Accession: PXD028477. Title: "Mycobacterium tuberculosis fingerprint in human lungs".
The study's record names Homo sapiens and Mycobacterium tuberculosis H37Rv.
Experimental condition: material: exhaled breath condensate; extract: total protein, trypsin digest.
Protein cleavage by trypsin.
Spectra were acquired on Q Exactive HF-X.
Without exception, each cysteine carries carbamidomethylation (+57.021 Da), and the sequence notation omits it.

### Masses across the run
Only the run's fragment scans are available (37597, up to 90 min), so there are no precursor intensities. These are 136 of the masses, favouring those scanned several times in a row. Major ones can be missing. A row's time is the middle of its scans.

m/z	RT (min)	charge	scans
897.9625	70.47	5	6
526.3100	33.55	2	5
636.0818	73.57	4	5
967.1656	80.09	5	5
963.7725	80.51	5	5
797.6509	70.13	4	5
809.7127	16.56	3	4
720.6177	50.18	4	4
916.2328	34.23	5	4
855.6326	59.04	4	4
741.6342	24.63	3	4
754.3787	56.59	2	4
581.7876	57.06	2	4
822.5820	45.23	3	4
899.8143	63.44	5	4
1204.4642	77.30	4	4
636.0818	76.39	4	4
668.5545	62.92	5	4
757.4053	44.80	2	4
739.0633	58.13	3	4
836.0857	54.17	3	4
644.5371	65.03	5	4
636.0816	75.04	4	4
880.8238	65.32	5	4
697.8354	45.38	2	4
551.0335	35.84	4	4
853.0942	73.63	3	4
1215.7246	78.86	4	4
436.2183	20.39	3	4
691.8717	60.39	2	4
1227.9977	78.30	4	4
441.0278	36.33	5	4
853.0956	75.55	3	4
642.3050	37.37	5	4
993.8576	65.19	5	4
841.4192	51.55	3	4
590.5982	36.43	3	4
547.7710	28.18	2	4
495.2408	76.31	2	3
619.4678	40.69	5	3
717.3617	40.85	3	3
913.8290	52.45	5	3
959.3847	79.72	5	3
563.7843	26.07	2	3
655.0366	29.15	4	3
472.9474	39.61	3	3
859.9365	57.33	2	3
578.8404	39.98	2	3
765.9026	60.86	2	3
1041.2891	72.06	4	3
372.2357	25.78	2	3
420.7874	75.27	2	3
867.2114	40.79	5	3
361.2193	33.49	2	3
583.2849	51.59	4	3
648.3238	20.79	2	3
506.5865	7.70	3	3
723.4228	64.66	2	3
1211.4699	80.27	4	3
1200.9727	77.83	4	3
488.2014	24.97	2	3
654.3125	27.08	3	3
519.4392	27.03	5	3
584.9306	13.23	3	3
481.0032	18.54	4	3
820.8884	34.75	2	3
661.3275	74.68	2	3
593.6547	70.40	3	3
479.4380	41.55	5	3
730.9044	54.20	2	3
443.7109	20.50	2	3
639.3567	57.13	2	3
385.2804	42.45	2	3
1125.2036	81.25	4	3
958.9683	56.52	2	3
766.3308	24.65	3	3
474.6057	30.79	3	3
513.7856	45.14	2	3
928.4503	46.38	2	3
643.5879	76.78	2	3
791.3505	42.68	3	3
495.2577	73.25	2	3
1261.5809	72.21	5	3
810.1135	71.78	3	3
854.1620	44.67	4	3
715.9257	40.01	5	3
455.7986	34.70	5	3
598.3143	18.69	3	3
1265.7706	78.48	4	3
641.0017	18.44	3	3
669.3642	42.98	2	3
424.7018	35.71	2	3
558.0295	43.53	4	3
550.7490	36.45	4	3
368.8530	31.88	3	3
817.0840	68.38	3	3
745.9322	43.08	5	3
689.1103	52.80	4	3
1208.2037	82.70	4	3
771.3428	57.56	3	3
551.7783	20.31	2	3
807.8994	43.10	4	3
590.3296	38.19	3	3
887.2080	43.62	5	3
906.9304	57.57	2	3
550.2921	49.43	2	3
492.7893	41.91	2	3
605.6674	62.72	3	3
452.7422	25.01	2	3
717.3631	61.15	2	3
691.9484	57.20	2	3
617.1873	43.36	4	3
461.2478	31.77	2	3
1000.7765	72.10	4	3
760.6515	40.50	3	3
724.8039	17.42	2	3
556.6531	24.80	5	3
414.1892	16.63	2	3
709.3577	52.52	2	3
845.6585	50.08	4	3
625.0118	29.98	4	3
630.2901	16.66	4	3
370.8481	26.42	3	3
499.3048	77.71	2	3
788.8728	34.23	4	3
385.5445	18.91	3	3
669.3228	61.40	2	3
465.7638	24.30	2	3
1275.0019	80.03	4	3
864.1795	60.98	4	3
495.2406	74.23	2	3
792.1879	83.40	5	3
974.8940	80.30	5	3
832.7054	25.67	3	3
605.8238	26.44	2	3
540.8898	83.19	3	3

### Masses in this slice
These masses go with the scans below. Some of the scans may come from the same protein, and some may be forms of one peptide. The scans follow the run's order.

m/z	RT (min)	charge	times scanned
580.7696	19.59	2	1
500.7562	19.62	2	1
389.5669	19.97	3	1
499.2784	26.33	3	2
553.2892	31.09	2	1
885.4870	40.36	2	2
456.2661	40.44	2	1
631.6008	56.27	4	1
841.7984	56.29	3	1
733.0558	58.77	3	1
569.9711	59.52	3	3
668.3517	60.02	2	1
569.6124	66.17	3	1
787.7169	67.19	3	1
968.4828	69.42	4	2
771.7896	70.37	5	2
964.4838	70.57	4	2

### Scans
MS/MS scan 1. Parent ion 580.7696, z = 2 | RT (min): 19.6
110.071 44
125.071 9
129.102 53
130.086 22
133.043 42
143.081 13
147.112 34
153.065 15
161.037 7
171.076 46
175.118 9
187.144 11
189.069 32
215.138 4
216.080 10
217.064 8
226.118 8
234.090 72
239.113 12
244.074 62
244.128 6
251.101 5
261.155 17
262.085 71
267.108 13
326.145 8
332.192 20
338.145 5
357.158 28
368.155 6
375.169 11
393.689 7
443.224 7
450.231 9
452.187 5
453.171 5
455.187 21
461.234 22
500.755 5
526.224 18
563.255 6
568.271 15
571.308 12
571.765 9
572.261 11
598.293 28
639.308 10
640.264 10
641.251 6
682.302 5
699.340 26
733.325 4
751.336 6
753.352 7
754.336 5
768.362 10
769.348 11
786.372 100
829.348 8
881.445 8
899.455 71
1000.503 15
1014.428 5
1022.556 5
Rank 1: CTISTHEANK
Conf.: 99%
Marked peaks: 786.372 [y7], 234.090 [a2], 262.085 [b2], 899.455 [y8], 244.074 [b2-H2O], 129.102 [y1-H2O], 110.071 [imm H], 133.043 [a1], 147.112 [y1], 598.293 [y5], 357.158 [b3-H2O], 699.340 [y6], 461.234 [y4], 130.086 [y1-NH3], 455.187 [int. STHE], 332.192 [y3], 261.155 [y2], 1000.503 [y9], 267.108 [int. HE], 239.113 [int. TH], 769.348 [y7-NH3], 187.144 [int. TI-CO], 375.169 [b3], 572.261 [precursor-NH3²⁺], 768.362 [y7-H2O], 571.765 [precursor-H2O²⁺], 450.231 [y8²⁺], 829.348 [b7], 326.145 [int. STH], 881.445 [y8-H2O], 443.224 [y4-H2O], 393.689 [y7²⁺], 244.128 [y2-NH3], 368.155 [int. THE], 452.187 [int. HEAN], 500.755 [y9²⁺], 682.302 [b6-H2O], 338.145 [int. HEA], 1014.428 [b9], 215.138 [int. TI]

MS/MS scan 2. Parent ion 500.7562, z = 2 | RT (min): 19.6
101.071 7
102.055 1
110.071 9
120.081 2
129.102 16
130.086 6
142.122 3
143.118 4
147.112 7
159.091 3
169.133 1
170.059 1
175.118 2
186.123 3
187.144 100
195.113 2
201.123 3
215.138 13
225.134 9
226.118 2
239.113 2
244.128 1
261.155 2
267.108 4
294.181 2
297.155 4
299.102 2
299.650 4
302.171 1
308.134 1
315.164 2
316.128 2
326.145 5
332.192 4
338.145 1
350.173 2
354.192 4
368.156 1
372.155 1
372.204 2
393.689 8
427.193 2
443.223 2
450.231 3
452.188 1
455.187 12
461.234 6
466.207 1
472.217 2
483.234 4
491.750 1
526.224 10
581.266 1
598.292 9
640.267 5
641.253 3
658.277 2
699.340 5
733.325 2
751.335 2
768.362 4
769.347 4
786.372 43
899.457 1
Compared with scan 1, the neutral mass is about 160.03 Da lighter. Recurring here: scan 1's y3, y4, y5, y6, y7, y7²⁺, y8 and y8²⁺. Shifted by that mass: that scan's b3 to 215.138 (b2 here).
Rank 1: TISTHEANK
Conf.: 99%
Marked peaks: 187.144 [a2], 786.372 [y7], 129.102 [y1-H2O], 215.138 [b2], 455.187 [int. STHE], 110.071 [imm H], 598.292 [y5], 393.689 [y7²⁺], 147.112 [y1], 461.234 [y4], 130.086 [y1-NH3], 699.340 [y6], 326.145 [int. STH], 769.347 [y7-NH3], 332.192 [y3], 768.362 [y7-H2O], 267.108 [int. HE], 299.650 [y5²⁺], 201.123 [int. IS], 450.231 [y8²⁺], 443.223 [y4-H2O], 239.113 [int. TH], 261.155 [y2], 350.173 [y6²⁺], 315.164 [y3-NH3], 302.171 [b3], 452.188 [int. HEAN], 338.145 [int. HEA], 102.055 [imm E], 581.266 [y5-NH3], 491.750 [precursor-H2O²⁺], 899.457 [y8], 244.128 [y2-NH3], 308.134 [int. STH-H2O], 368.156 [int. THE]

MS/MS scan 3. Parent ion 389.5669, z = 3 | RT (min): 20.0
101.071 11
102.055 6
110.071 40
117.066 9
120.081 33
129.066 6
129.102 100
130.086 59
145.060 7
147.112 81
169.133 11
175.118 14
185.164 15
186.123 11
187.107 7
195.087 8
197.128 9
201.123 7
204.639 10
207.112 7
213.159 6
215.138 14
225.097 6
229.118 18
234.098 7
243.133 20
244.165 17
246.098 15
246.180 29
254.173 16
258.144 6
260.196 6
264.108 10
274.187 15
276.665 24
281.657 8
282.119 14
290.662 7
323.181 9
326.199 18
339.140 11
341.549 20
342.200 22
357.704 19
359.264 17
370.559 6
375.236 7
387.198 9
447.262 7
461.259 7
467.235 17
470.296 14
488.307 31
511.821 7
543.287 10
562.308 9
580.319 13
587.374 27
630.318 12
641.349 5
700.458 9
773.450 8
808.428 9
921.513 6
Rank 1: GSHGKIVELVK
Conf.: 99%
Marked peaks: 129.102 [y1-H2O], 147.112 [y1], 130.086 [y1-NH3], 110.071 [imm H], 488.307 [y4], 246.180 [y2], 587.374 [y5], 342.200 [int. IVE], 341.549 [y9³⁺], 243.133 [int. EL], 229.118 [int. VE], 467.235 [b5], 359.264 [y3], 185.164 [int. IV-CO], 282.119 [b3], 215.138 [int. EL-CO], 470.296 [y4-H2O], 580.319 [b6], 186.123 [int. GK], 339.140 [b4], 264.108 [b3-H2O], 808.428 [b8], 117.066 [a2], 323.181 [int. HGK], 700.458 [y6], 562.308 [b6-H2O], 195.087 [int. HG], 281.657 [b6-H2O²⁺], 511.821 [y9²⁺], 290.662 [b6²⁺], 145.060 [b2], 201.123 [int. VE-CO], 461.259 [b9²⁺], 213.159 [int. IV], 225.097 [int. SH], 102.055 [imm E], 370.559 [y10³⁺], 921.513 [b9]

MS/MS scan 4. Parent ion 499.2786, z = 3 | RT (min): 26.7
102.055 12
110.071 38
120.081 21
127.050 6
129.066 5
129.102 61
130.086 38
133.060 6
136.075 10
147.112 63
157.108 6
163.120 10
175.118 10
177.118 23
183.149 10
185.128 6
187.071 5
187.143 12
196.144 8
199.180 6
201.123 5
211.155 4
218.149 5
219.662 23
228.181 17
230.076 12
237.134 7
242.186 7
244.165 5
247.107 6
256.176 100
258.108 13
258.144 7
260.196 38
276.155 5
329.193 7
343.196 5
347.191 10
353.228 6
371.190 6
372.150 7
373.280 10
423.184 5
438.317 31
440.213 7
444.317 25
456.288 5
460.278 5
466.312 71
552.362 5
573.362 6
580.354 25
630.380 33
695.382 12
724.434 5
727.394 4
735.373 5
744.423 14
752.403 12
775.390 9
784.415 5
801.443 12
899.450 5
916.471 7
Rank 1: RVPINDGNGEAILK
Conf.: 99%
Marked peaks: 256.176 [b2], 466.312 [b4], 147.112 [y1], 129.102 [y1-H2O], 260.196 [y2], 130.086 [y1-NH3], 630.380 [y6], 438.317 [a4], 580.354 [b5], 444.317 [y4], 177.118 [b3²⁺], 228.181 [a2], 744.423 [y7], 258.108 [int. GEA], 695.382 [b6], 230.076 [int. ND], 752.403 [b7], 801.443 [y8], 187.143 [y3²⁺], 102.055 [imm E], 373.280 [y3], 916.471 [y9], 372.150 [int. NGEA], 242.186 [y2-H2O], 440.213 [int. PIND], 353.228 [b3], 573.362 [y5], 185.128 [int. AI], 371.190 [int. GEAI], 735.373 [b7-NH3], 899.450 [y9-NH3], 552.362 [a5], 187.071 [int. GE], 784.415 [y8-NH3], 727.394 [y7-NH3]

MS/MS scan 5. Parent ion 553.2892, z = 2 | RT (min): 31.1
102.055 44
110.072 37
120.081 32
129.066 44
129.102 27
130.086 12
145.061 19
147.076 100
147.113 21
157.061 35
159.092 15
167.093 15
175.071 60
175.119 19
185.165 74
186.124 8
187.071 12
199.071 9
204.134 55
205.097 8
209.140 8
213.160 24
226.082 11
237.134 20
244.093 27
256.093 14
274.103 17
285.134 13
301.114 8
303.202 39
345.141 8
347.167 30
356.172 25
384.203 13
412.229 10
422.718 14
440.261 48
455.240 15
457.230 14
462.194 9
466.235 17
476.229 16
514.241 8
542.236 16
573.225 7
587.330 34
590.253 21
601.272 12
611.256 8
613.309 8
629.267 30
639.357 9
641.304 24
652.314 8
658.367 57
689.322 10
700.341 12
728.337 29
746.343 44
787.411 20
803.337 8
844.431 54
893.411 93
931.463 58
Rank 1: VIFGVQDGDR
Conf.: 99%
Marked peaks: 893.411 [y8], 185.165 [a2], 746.343 [y7], 120.081 [imm F], 347.167 [y3], 728.337 [y7-H2O], 213.160 [b2], 590.253 [y5], 175.119 [y1], 689.322 [y6], 462.194 [y4], 301.114 [int. QDG], 573.225 [y5-NH3]

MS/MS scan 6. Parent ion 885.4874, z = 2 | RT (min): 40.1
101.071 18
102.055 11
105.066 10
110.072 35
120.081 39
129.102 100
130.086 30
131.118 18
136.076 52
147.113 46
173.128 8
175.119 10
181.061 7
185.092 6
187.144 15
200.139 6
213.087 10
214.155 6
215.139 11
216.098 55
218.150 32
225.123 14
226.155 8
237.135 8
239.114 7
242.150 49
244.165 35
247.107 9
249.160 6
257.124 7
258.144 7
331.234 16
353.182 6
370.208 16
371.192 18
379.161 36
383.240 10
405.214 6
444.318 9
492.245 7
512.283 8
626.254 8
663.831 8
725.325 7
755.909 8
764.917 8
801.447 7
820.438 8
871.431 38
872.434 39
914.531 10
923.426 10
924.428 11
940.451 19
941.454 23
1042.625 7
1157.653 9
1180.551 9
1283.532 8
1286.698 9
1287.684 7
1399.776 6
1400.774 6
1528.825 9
Rank 1: LQQ[+0.9840]LEDKLNNELLAK
Conf.: 98%
Marked peaks: 129.102 [y1-H2O], 242.150 [b2], 147.113 [y1], 218.150 [y2], 130.086 [y1-NH3], 101.071 [imm Q], 371.192 [b3], 331.234 [y3], 225.123 [b2-NH3], 102.055 [imm E], 914.531 [y8], 1157.653 [y10], 444.318 [y4], 1286.698 [y11], 1528.825 [y13], 663.831 [b11²⁺], 820.438 [y14-NH3²⁺], 764.917 [y13²⁺], 755.909 [y13-H2O²⁺], 1042.625 [y9], 801.447 [y7], 1400.774 [y12 M+1], 214.155 [a2], 1399.776 [y12], 200.139 [y2-H2O], 353.182 [b3-H2O]

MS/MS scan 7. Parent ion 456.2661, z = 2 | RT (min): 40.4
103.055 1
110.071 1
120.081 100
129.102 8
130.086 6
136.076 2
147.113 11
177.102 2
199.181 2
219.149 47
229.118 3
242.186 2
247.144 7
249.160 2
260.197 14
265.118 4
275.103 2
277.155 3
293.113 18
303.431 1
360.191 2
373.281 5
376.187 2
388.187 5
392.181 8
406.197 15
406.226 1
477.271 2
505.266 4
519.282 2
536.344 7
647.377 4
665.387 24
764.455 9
Rank 1: FVEYLIK
Conf.: 99%
Marked peaks: 120.081 [imm F], 219.149 [a2], 665.387 [y5], 293.113 [int. EY], 406.197 [int. EYL], 260.197 [y2], 147.113 [y1], 764.455 [y6], 392.181 [int. VEY], 129.102 [y1-H2O], 247.144 [b2], 536.344 [y4], 130.086 [y1-NH3], 373.281 [y3], 388.187 [int. EYL-H2O], 505.266 [int. VEYL], 647.377 [y5-H2O], 265.118 [int. EY-CO], 229.118 [int. VE], 277.155 [int. YL], 136.076 [imm Y], 242.186 [y2-H2O], 249.160 [int. YL-CO], 275.103 [int. EY-H2O], 376.187 [b3], 519.282 [int. EYLI]

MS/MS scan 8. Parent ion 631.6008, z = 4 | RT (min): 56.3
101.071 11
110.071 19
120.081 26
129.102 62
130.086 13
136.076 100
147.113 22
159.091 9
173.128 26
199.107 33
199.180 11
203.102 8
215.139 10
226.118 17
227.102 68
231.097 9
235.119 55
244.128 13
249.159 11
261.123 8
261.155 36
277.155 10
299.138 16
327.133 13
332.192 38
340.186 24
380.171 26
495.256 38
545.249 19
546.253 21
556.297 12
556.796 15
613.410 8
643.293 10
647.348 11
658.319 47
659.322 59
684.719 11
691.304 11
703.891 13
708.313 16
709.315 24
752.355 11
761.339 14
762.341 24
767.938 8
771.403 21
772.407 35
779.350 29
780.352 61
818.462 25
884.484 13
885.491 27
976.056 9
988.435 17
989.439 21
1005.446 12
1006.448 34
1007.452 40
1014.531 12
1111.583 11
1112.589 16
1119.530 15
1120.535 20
Rank 1: GATEITTTITKLSFVTVDSNLRR
Conf.: 90%
Marked peaks: 120.081 [imm F], 818.462 [y14²⁺], 703.891 [y12²⁺], 647.348 [y11²⁺], 101.071 [a2], 684.719 [y18³⁺], 976.056 [y17²⁺], 767.938 [y13²⁺]
Likely co-fragmented peptide: HPYFYAPELLYYANK, 3+, precursor 630.31. Ions: 147.113 [y1], 235.119 [b2], 261.155 [y2], 332.192 [y3], 495.256 [y4], 545.249 [b4], 658.319 [y5], 708.313 [b5], 771.403 [y6], 779.350 [b6], 884.484 [y7], 1005.446 [b8]

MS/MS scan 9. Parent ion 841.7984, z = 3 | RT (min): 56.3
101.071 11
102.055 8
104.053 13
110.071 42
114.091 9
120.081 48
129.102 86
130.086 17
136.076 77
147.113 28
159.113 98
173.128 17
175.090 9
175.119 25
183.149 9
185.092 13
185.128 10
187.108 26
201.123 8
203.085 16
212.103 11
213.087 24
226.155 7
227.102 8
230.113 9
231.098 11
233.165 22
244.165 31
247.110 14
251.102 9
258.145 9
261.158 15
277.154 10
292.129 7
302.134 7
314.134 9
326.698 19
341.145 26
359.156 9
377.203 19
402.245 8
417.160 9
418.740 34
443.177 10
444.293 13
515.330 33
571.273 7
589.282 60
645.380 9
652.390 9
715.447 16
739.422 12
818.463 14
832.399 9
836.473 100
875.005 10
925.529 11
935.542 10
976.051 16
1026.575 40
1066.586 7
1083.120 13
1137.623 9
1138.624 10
Rank 1: GATEITTTITKLSFVTVDSNLRR
Conf.: 90%
Marked peaks: 120.081 [imm F], 1026.575 [y18²⁺], 341.145 [b4-H2O], 175.119 [y1], 976.051 [y17²⁺], 818.463 [y14²⁺], 1083.120 [y19²⁺], 101.071 [a2], 925.529 [y16²⁺], 212.103 [b3-H2O], 1138.624 [y20-H2O²⁺], 875.005 [y15²⁺], 359.156 [b4], 230.113 [b3], 645.380 [y5], 102.055 [imm E], 302.134 [int. ATE]

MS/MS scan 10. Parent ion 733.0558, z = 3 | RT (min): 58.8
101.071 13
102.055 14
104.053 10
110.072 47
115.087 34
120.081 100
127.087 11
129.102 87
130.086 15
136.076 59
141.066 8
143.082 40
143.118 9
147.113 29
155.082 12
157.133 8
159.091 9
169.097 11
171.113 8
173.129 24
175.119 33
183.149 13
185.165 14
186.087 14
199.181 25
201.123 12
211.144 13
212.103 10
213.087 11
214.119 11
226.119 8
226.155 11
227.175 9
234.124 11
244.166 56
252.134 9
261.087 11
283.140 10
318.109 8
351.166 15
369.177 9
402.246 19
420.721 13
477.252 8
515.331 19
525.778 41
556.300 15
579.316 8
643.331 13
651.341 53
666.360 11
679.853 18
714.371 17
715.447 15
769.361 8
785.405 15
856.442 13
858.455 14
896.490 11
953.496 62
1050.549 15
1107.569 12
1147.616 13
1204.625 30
Rank 1: LLN[-17.0265]GTPLFGPPGPPAAASPFHR
Conf.: 70%
Marked peaks: 120.081 [imm F], 953.496 [y9], 651.341 [y13²⁺], 110.072 [imm H], 525.778 [y10²⁺], 143.082 [int. AA], 115.087 [int. AA-CO], 175.119 [y1], 1204.625 [y12], 199.181 [a2], 679.853 [y14²⁺], 714.371 [y6], 556.300 [y4], 785.405 [y7], 1050.549 [y10], 858.455 [y17²⁺], 856.442 [y8], 211.144 [int. PL], 1147.616 [b12], 183.149 [int. PL-CO], 643.331 [y5], 1107.569 [y11], 155.082 [int. GP], 169.097 [int. PA], 127.087 [int. GP-CO], 896.490 [b9], 214.119 [int. AAA], 227.175 [b2], 369.177 [int. LN[-17.0265]GT], 252.134 [int. GPP], 477.252 [y9²⁺], 579.316 [b6]

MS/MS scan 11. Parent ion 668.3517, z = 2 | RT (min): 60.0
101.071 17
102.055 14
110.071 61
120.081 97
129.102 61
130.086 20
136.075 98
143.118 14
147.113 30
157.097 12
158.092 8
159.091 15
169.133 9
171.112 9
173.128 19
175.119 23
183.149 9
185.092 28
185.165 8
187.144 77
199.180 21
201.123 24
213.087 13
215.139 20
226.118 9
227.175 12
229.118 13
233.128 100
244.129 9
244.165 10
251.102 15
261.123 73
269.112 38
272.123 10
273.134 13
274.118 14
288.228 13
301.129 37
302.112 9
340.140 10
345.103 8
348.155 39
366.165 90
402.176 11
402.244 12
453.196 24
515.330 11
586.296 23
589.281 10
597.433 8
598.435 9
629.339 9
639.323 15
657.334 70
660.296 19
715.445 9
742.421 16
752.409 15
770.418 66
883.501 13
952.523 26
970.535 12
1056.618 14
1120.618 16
Rank 1: HYTIAALLSPYS
Conf.: 99%
Marked peaks: 233.128 [int. PY-CO], 136.075 [imm Y], 366.165 [y3], 187.144 [int. TI-CO], 261.123 [int. PY], 657.334 [b6], 770.418 [b7], 110.071 [imm H], 348.155 [y3-H2O], 269.112 [y2], 301.129 [b2], 185.092 [int. SP], 952.523 [b9-H2O], 453.196 [y4], 201.123 [int. LS], 586.296 [b5], 199.180 [int. LL-CO], 215.139 [int. TI], 173.128 [int. LS-CO], 742.421 [a7], 752.409 [b7-H2O], 639.323 [b6-H2O], 251.102 [y2-H2O], 273.134 [a2], 883.501 [b8], 227.175 [int. LL], 157.097 [int. SP-CO], 970.535 [b9], 402.176 [b3], 629.339 [a6]

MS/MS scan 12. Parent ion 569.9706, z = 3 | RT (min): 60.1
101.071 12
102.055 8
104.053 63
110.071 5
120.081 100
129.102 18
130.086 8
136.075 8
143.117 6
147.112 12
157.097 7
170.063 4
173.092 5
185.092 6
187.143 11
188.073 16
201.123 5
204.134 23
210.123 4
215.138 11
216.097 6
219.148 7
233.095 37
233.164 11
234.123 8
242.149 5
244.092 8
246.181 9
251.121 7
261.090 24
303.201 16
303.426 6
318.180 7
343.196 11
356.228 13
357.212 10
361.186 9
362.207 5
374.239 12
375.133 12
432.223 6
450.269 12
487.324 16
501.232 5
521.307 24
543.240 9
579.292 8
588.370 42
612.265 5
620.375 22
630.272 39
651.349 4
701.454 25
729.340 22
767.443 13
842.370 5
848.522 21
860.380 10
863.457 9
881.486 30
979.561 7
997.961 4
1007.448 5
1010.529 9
Rank 1: SPTSQEVMFLTIQVK
Conf.: 99%
Marked peaks: 120.081 [imm F], 104.053 [imm M], 588.370 [y5], 630.272 [b6], 701.454 [y6], 729.340 [b7], 848.522 [y7], 129.102 [y1-H2O], 487.324 [y4], 356.228 [y3-H2O], 374.239 [y3], 101.071 [imm Q], 147.112 [y1], 187.143 [int. LT-CO], 215.138 [int. LT], 343.196 [int. TIQ], 357.212 [y3-NH3], 860.380 [b8], 543.240 [int. PTSQE], 246.181 [y2], 102.055 [imm E], 130.086 [y1-NH3], 979.561 [y8], 157.097 [a2], 185.092 [b2], 216.097 [int. SQ], 242.149 [int. IQ], 842.370 [b8-H2O], 501.232 [b5], 1007.448 [b9], 612.265 [b6-H2O], 362.207 [int. FLT]

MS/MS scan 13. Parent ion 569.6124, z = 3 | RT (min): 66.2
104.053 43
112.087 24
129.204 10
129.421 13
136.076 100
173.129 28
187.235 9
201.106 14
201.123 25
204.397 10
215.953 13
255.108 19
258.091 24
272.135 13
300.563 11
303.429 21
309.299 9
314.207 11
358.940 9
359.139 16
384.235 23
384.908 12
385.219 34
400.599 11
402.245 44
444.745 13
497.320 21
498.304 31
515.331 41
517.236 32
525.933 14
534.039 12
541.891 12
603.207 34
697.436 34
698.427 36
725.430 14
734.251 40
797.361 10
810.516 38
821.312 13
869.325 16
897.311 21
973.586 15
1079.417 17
Rank 1: MPCTEDYLS[-18.0106]LILNR
Conf.: 40%
Marked peaks: 136.076 [imm Y], 402.245 [y3], 104.053 [imm M], 515.331 [y4], 734.251 [b6], 810.516 [y7], 385.219 [y3-NH3], 603.207 [int. PCTED], 697.436 [y6], 498.304 [y4-NH3], 112.087 [imm R-NH3], 258.091 [int. PC], 384.235 [y3-H2O], 497.320 [y4-H2O], 897.311 [b7], 1079.417 [b9], 359.139 [int. PCT], 973.586 [y8], 201.106 [a2], 525.933 [y13³⁺], 272.135 [y2-NH3]

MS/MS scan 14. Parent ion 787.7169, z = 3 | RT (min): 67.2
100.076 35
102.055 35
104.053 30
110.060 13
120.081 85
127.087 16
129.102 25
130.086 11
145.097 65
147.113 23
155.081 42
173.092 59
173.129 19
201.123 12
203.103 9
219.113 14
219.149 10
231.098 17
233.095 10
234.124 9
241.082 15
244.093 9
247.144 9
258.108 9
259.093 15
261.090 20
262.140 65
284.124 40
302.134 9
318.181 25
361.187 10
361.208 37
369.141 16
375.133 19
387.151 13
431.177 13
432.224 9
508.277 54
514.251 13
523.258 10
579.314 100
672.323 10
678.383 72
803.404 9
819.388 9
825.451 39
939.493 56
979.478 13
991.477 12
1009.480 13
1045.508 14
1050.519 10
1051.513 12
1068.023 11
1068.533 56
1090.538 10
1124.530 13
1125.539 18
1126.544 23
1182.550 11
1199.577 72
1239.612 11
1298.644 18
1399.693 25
Rank 1: ATEEQLK[+162.0528]TVMENFVAFVDK
Conf.: 90%
Marked peaks: 579.314 [y5], 120.081 [imm F], 1199.577 [y10], 678.383 [y6], 145.097 [a2], 262.140 [y2], 173.092 [b2], 1068.533 [y9], 939.493 [y8], 508.277 [y4], 155.081 [b2-H2O], 284.124 [b3-H2O], 825.451 [y7], 361.208 [y3], 102.055 [imm E], 104.053 [imm M], 129.102 [y1-H2O], 1399.693 [y12], 318.181 [int. FVA], 147.113 [y1], 261.090 [int. ME], 173.129 [int. TV-CO], 375.133 [int. MEN], 1298.644 [y11], 231.098 [int. TE], 369.141 [int. EEQ-H2O], 259.093 [int. EE], 241.082 [int. EE-H2O], 219.113 [int. AF], 1045.508 [b8-H2O], 387.151 [int. EEQ], 431.177 [b4], 1051.513 [y9-NH3], 201.123 [int. TV], 130.086 [y1-NH3], 1182.550 [y10-NH3], 1050.519 [b17²⁺], 219.149 [int. FV-CO], 523.258 [b8-H2O²⁺], 672.323 [b6], 361.187 [int. NFV], 233.095 [int. ME-CO], 302.134 [b3], 432.224 [int. NFVA], 203.103 [int. TE-CO], 258.108 [int. EQ], 244.093 [int. EN], 247.144 [int. FV]

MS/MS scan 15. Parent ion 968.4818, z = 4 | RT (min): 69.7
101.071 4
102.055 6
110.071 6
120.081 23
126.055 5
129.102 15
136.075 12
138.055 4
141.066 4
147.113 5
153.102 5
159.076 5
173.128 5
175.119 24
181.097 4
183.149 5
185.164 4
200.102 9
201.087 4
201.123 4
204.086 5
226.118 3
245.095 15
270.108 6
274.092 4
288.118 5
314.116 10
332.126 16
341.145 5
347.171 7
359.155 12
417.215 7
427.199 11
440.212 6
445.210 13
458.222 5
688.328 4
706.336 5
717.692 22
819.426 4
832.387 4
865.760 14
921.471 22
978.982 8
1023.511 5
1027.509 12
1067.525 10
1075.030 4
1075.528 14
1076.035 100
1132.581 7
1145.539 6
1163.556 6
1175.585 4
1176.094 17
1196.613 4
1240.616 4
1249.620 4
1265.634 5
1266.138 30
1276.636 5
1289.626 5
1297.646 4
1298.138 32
Rank 1: GTEAVGSTFLEAIPM[+15.9949]SLPPDVEFNRPFLCILYDR
Conf.: 90%
Marked peaks: 1076.035 [y17²⁺], 1298.138 [y21²⁺], 1266.138 [y21-CH4SO²⁺], 175.119 [y1], 120.081 [imm F], 717.692 [y17³⁺], 921.471 [y14²⁺], 1176.094 [y19²⁺], 332.126 [int. PM[+15.9949]S], 245.095 [int. PM[+15.9949]], 865.760 [y21³⁺], 445.210 [int. IPM[+15.9949]S], 1027.509 [y16²⁺], 136.075 [imm Y], 359.155 [b4], 1067.525 [y17-NH3²⁺], 314.116 [int. PM[+15.9949]S-H2O], 978.982 [y15²⁺], 1132.581 [y18²⁺], 102.055 [imm E], 1145.539 [b12-H2O], 440.212 [b5-H2O], 270.108 [b3-H2O], 1163.556 [b12], 341.145 [b4-H2O], 159.076 [b2], 458.222 [b5], 1276.636 [b13], 1289.626 [y21-NH3²⁺], 288.118 [b3], 173.128 [int. SL-CO], 201.123 [int. SL], 141.066 [b2-H2O], 1240.616 [y20-H2O²⁺], 1196.613 [y9], 832.387 [b9-H2O], 201.087 [int. EA], 1249.620 [y20²⁺]

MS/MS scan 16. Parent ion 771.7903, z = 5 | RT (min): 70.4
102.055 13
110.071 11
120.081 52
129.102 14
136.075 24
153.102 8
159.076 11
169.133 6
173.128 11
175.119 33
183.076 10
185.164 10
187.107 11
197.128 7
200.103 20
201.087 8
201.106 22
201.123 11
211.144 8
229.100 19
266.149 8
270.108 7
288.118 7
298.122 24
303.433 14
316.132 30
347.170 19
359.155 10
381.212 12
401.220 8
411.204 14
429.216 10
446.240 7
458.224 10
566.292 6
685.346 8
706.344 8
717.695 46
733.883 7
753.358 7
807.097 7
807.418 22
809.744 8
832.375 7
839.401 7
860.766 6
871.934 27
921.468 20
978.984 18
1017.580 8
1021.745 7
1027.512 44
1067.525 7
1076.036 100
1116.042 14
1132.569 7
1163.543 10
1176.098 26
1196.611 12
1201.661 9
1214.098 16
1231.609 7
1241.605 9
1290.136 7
Against scan 15, this peptide measures about 15.98 Da lighter. The peaks in common include that scan's y9, y14²⁺, y15²⁺, y16²⁺, y17²⁺, y17³⁺, y18²⁺ and y19²⁺. Moved by the same mass, divided by the ion's charge: scan 15's y20²⁺ to 1241.605, y21²⁺ to 1290.136.
Rank 1: GTEAVGSTFLEAIPMSLPPDVEFNRPFLCILYDR
Conf.: 99%
Marked peaks: 1076.036 [y17²⁺], 120.081 [imm F], 717.695 [y17³⁺], 1027.512 [y16²⁺], 175.119 [y1], 316.132 [int. PMS], 871.934 [y13²⁺], 1176.098 [y19²⁺], 136.075 [imm Y], 298.122 [int. PMS-H2O], 201.106 [int. PM-CO], 807.418 [y12²⁺], 921.468 [y14²⁺], 229.100 [int. PM], 978.984 [y15²⁺], 411.204 [y6-H2O²⁺], 102.055 [imm E], 1196.611 [y9], 201.123 [int. SL], 173.128 [int. SL-CO], 159.076 [b2], 359.155 [b4], 429.216 [int. IPMS], 458.224 [b5], 183.076 [int. EA-H2O], 1163.543 [b12], 1241.605 [y20²⁺], 201.087 [int. EA], 211.144 [int. IP], 685.346 [y16³⁺], 288.118 [b3], 270.108 [b3-H2O], 1290.136 [y21²⁺], 839.401 [y6], 1067.525 [y17-NH3²⁺], 832.375 [b9-H2O], 733.883 [y11²⁺], 1132.569 [y18²⁺], 566.292 [y4]

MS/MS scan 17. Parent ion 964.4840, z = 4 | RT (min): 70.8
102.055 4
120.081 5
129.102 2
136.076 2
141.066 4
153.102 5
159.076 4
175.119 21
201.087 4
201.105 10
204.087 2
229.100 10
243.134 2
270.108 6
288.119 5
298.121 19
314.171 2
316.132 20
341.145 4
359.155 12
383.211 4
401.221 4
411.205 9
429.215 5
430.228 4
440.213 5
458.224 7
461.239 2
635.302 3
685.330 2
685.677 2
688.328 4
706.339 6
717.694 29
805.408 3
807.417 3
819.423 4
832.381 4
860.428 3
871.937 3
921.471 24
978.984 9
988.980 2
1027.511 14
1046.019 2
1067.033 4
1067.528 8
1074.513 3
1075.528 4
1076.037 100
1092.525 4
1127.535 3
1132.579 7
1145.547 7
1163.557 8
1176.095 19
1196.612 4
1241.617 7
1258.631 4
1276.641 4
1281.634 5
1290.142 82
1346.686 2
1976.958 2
Same neutral mass as scan 16, at another charge and at about the same time. Shared peaks include that scan's y15²⁺, y16²⁺, y17²⁺, y17³⁺, y18²⁺, y19²⁺, y20²⁺ and y21²⁺.
Rank 1: GTEAVGSTFLEAIPMSLPPDVEFNRPFLCILYDR
Conf.: 99%
Marked peaks: 1076.037 [y17²⁺], 1290.142 [y21²⁺], 717.694 [y17³⁺], 921.471 [y14²⁺], 175.119 [y1], 316.132 [int. PMS], 1176.095 [y19²⁺], 298.121 [int. PMS-H2O], 1027.511 [y16²⁺], 359.155 [b4], 229.100 [int. PM], 201.105 [int. PM-CO], 411.205 [y6-H2O²⁺], 978.984 [y15²⁺], 1163.557 [b12], 1067.528 [y17-NH3²⁺], 1145.547 [b12-H2O], 458.224 [b5], 1241.617 [y20²⁺], 1132.579 [y18²⁺], 270.108 [b3-H2O], 440.213 [b5-H2O], 1281.634 [y21-NH3²⁺], 288.119 [b3], 429.215 [int. IPMS], 120.081 [imm F], 159.076 [b2], 1196.612 [y9], 1276.641 [b13], 430.228 [a5], 1067.033 [y17-H2O²⁺], 1092.525 [b11], 102.055 [imm E], 832.381 [b9-H2O], 1258.631 [b13-H2O], 201.087 [int. EA], 341.145 [b4-H2O], 141.066 [b2-H2O], 860.428 [y21³⁺], 807.417 [y12²⁺], 871.937 [y13²⁺], 1074.513 [b11-H2O], 461.239 [int. FLEA], 314.171 [int. LEA], 1346.686 [y22²⁺], 136.076 [imm Y], 243.134 [int. LE]

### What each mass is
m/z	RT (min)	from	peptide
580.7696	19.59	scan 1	CTISTHEANK
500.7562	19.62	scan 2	TISTHEANK
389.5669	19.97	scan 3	GSHGKIVELVK
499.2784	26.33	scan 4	RVPINDGNGEAILK
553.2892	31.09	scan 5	VIFGVQDGDR
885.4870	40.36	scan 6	LQQ[+0.9840]LEDKLNNELLAK
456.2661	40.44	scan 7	FVEYLIK
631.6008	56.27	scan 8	GATEITTTITKLSFVTVDSNLRR
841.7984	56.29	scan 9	GATEITTTITKLSFVTVDSNLRR
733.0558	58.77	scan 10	LLN[-17.0265]GTPLFGPPGPPAAASPFHR (uncertain)
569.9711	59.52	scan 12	SPTSQEVMFLTIQVK
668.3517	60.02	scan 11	HYTIAALLSPYS
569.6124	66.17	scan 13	MPCTEDYLS[-18.0106]LILNR (only a guess)
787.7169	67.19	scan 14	ATEEQLK[+162.0528]TVMENFVAFVDK
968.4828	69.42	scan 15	GTEAVGSTFLEAIPM[+15.9949]SLPPDVEFNRPFLCILYDR
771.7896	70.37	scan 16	GTEAVGSTFLEAIPMSLPPDVEFNRPFLCILYDR
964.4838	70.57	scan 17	GTEAVGSTFLEAIPMSLPPDVEFNRPFLCILYDR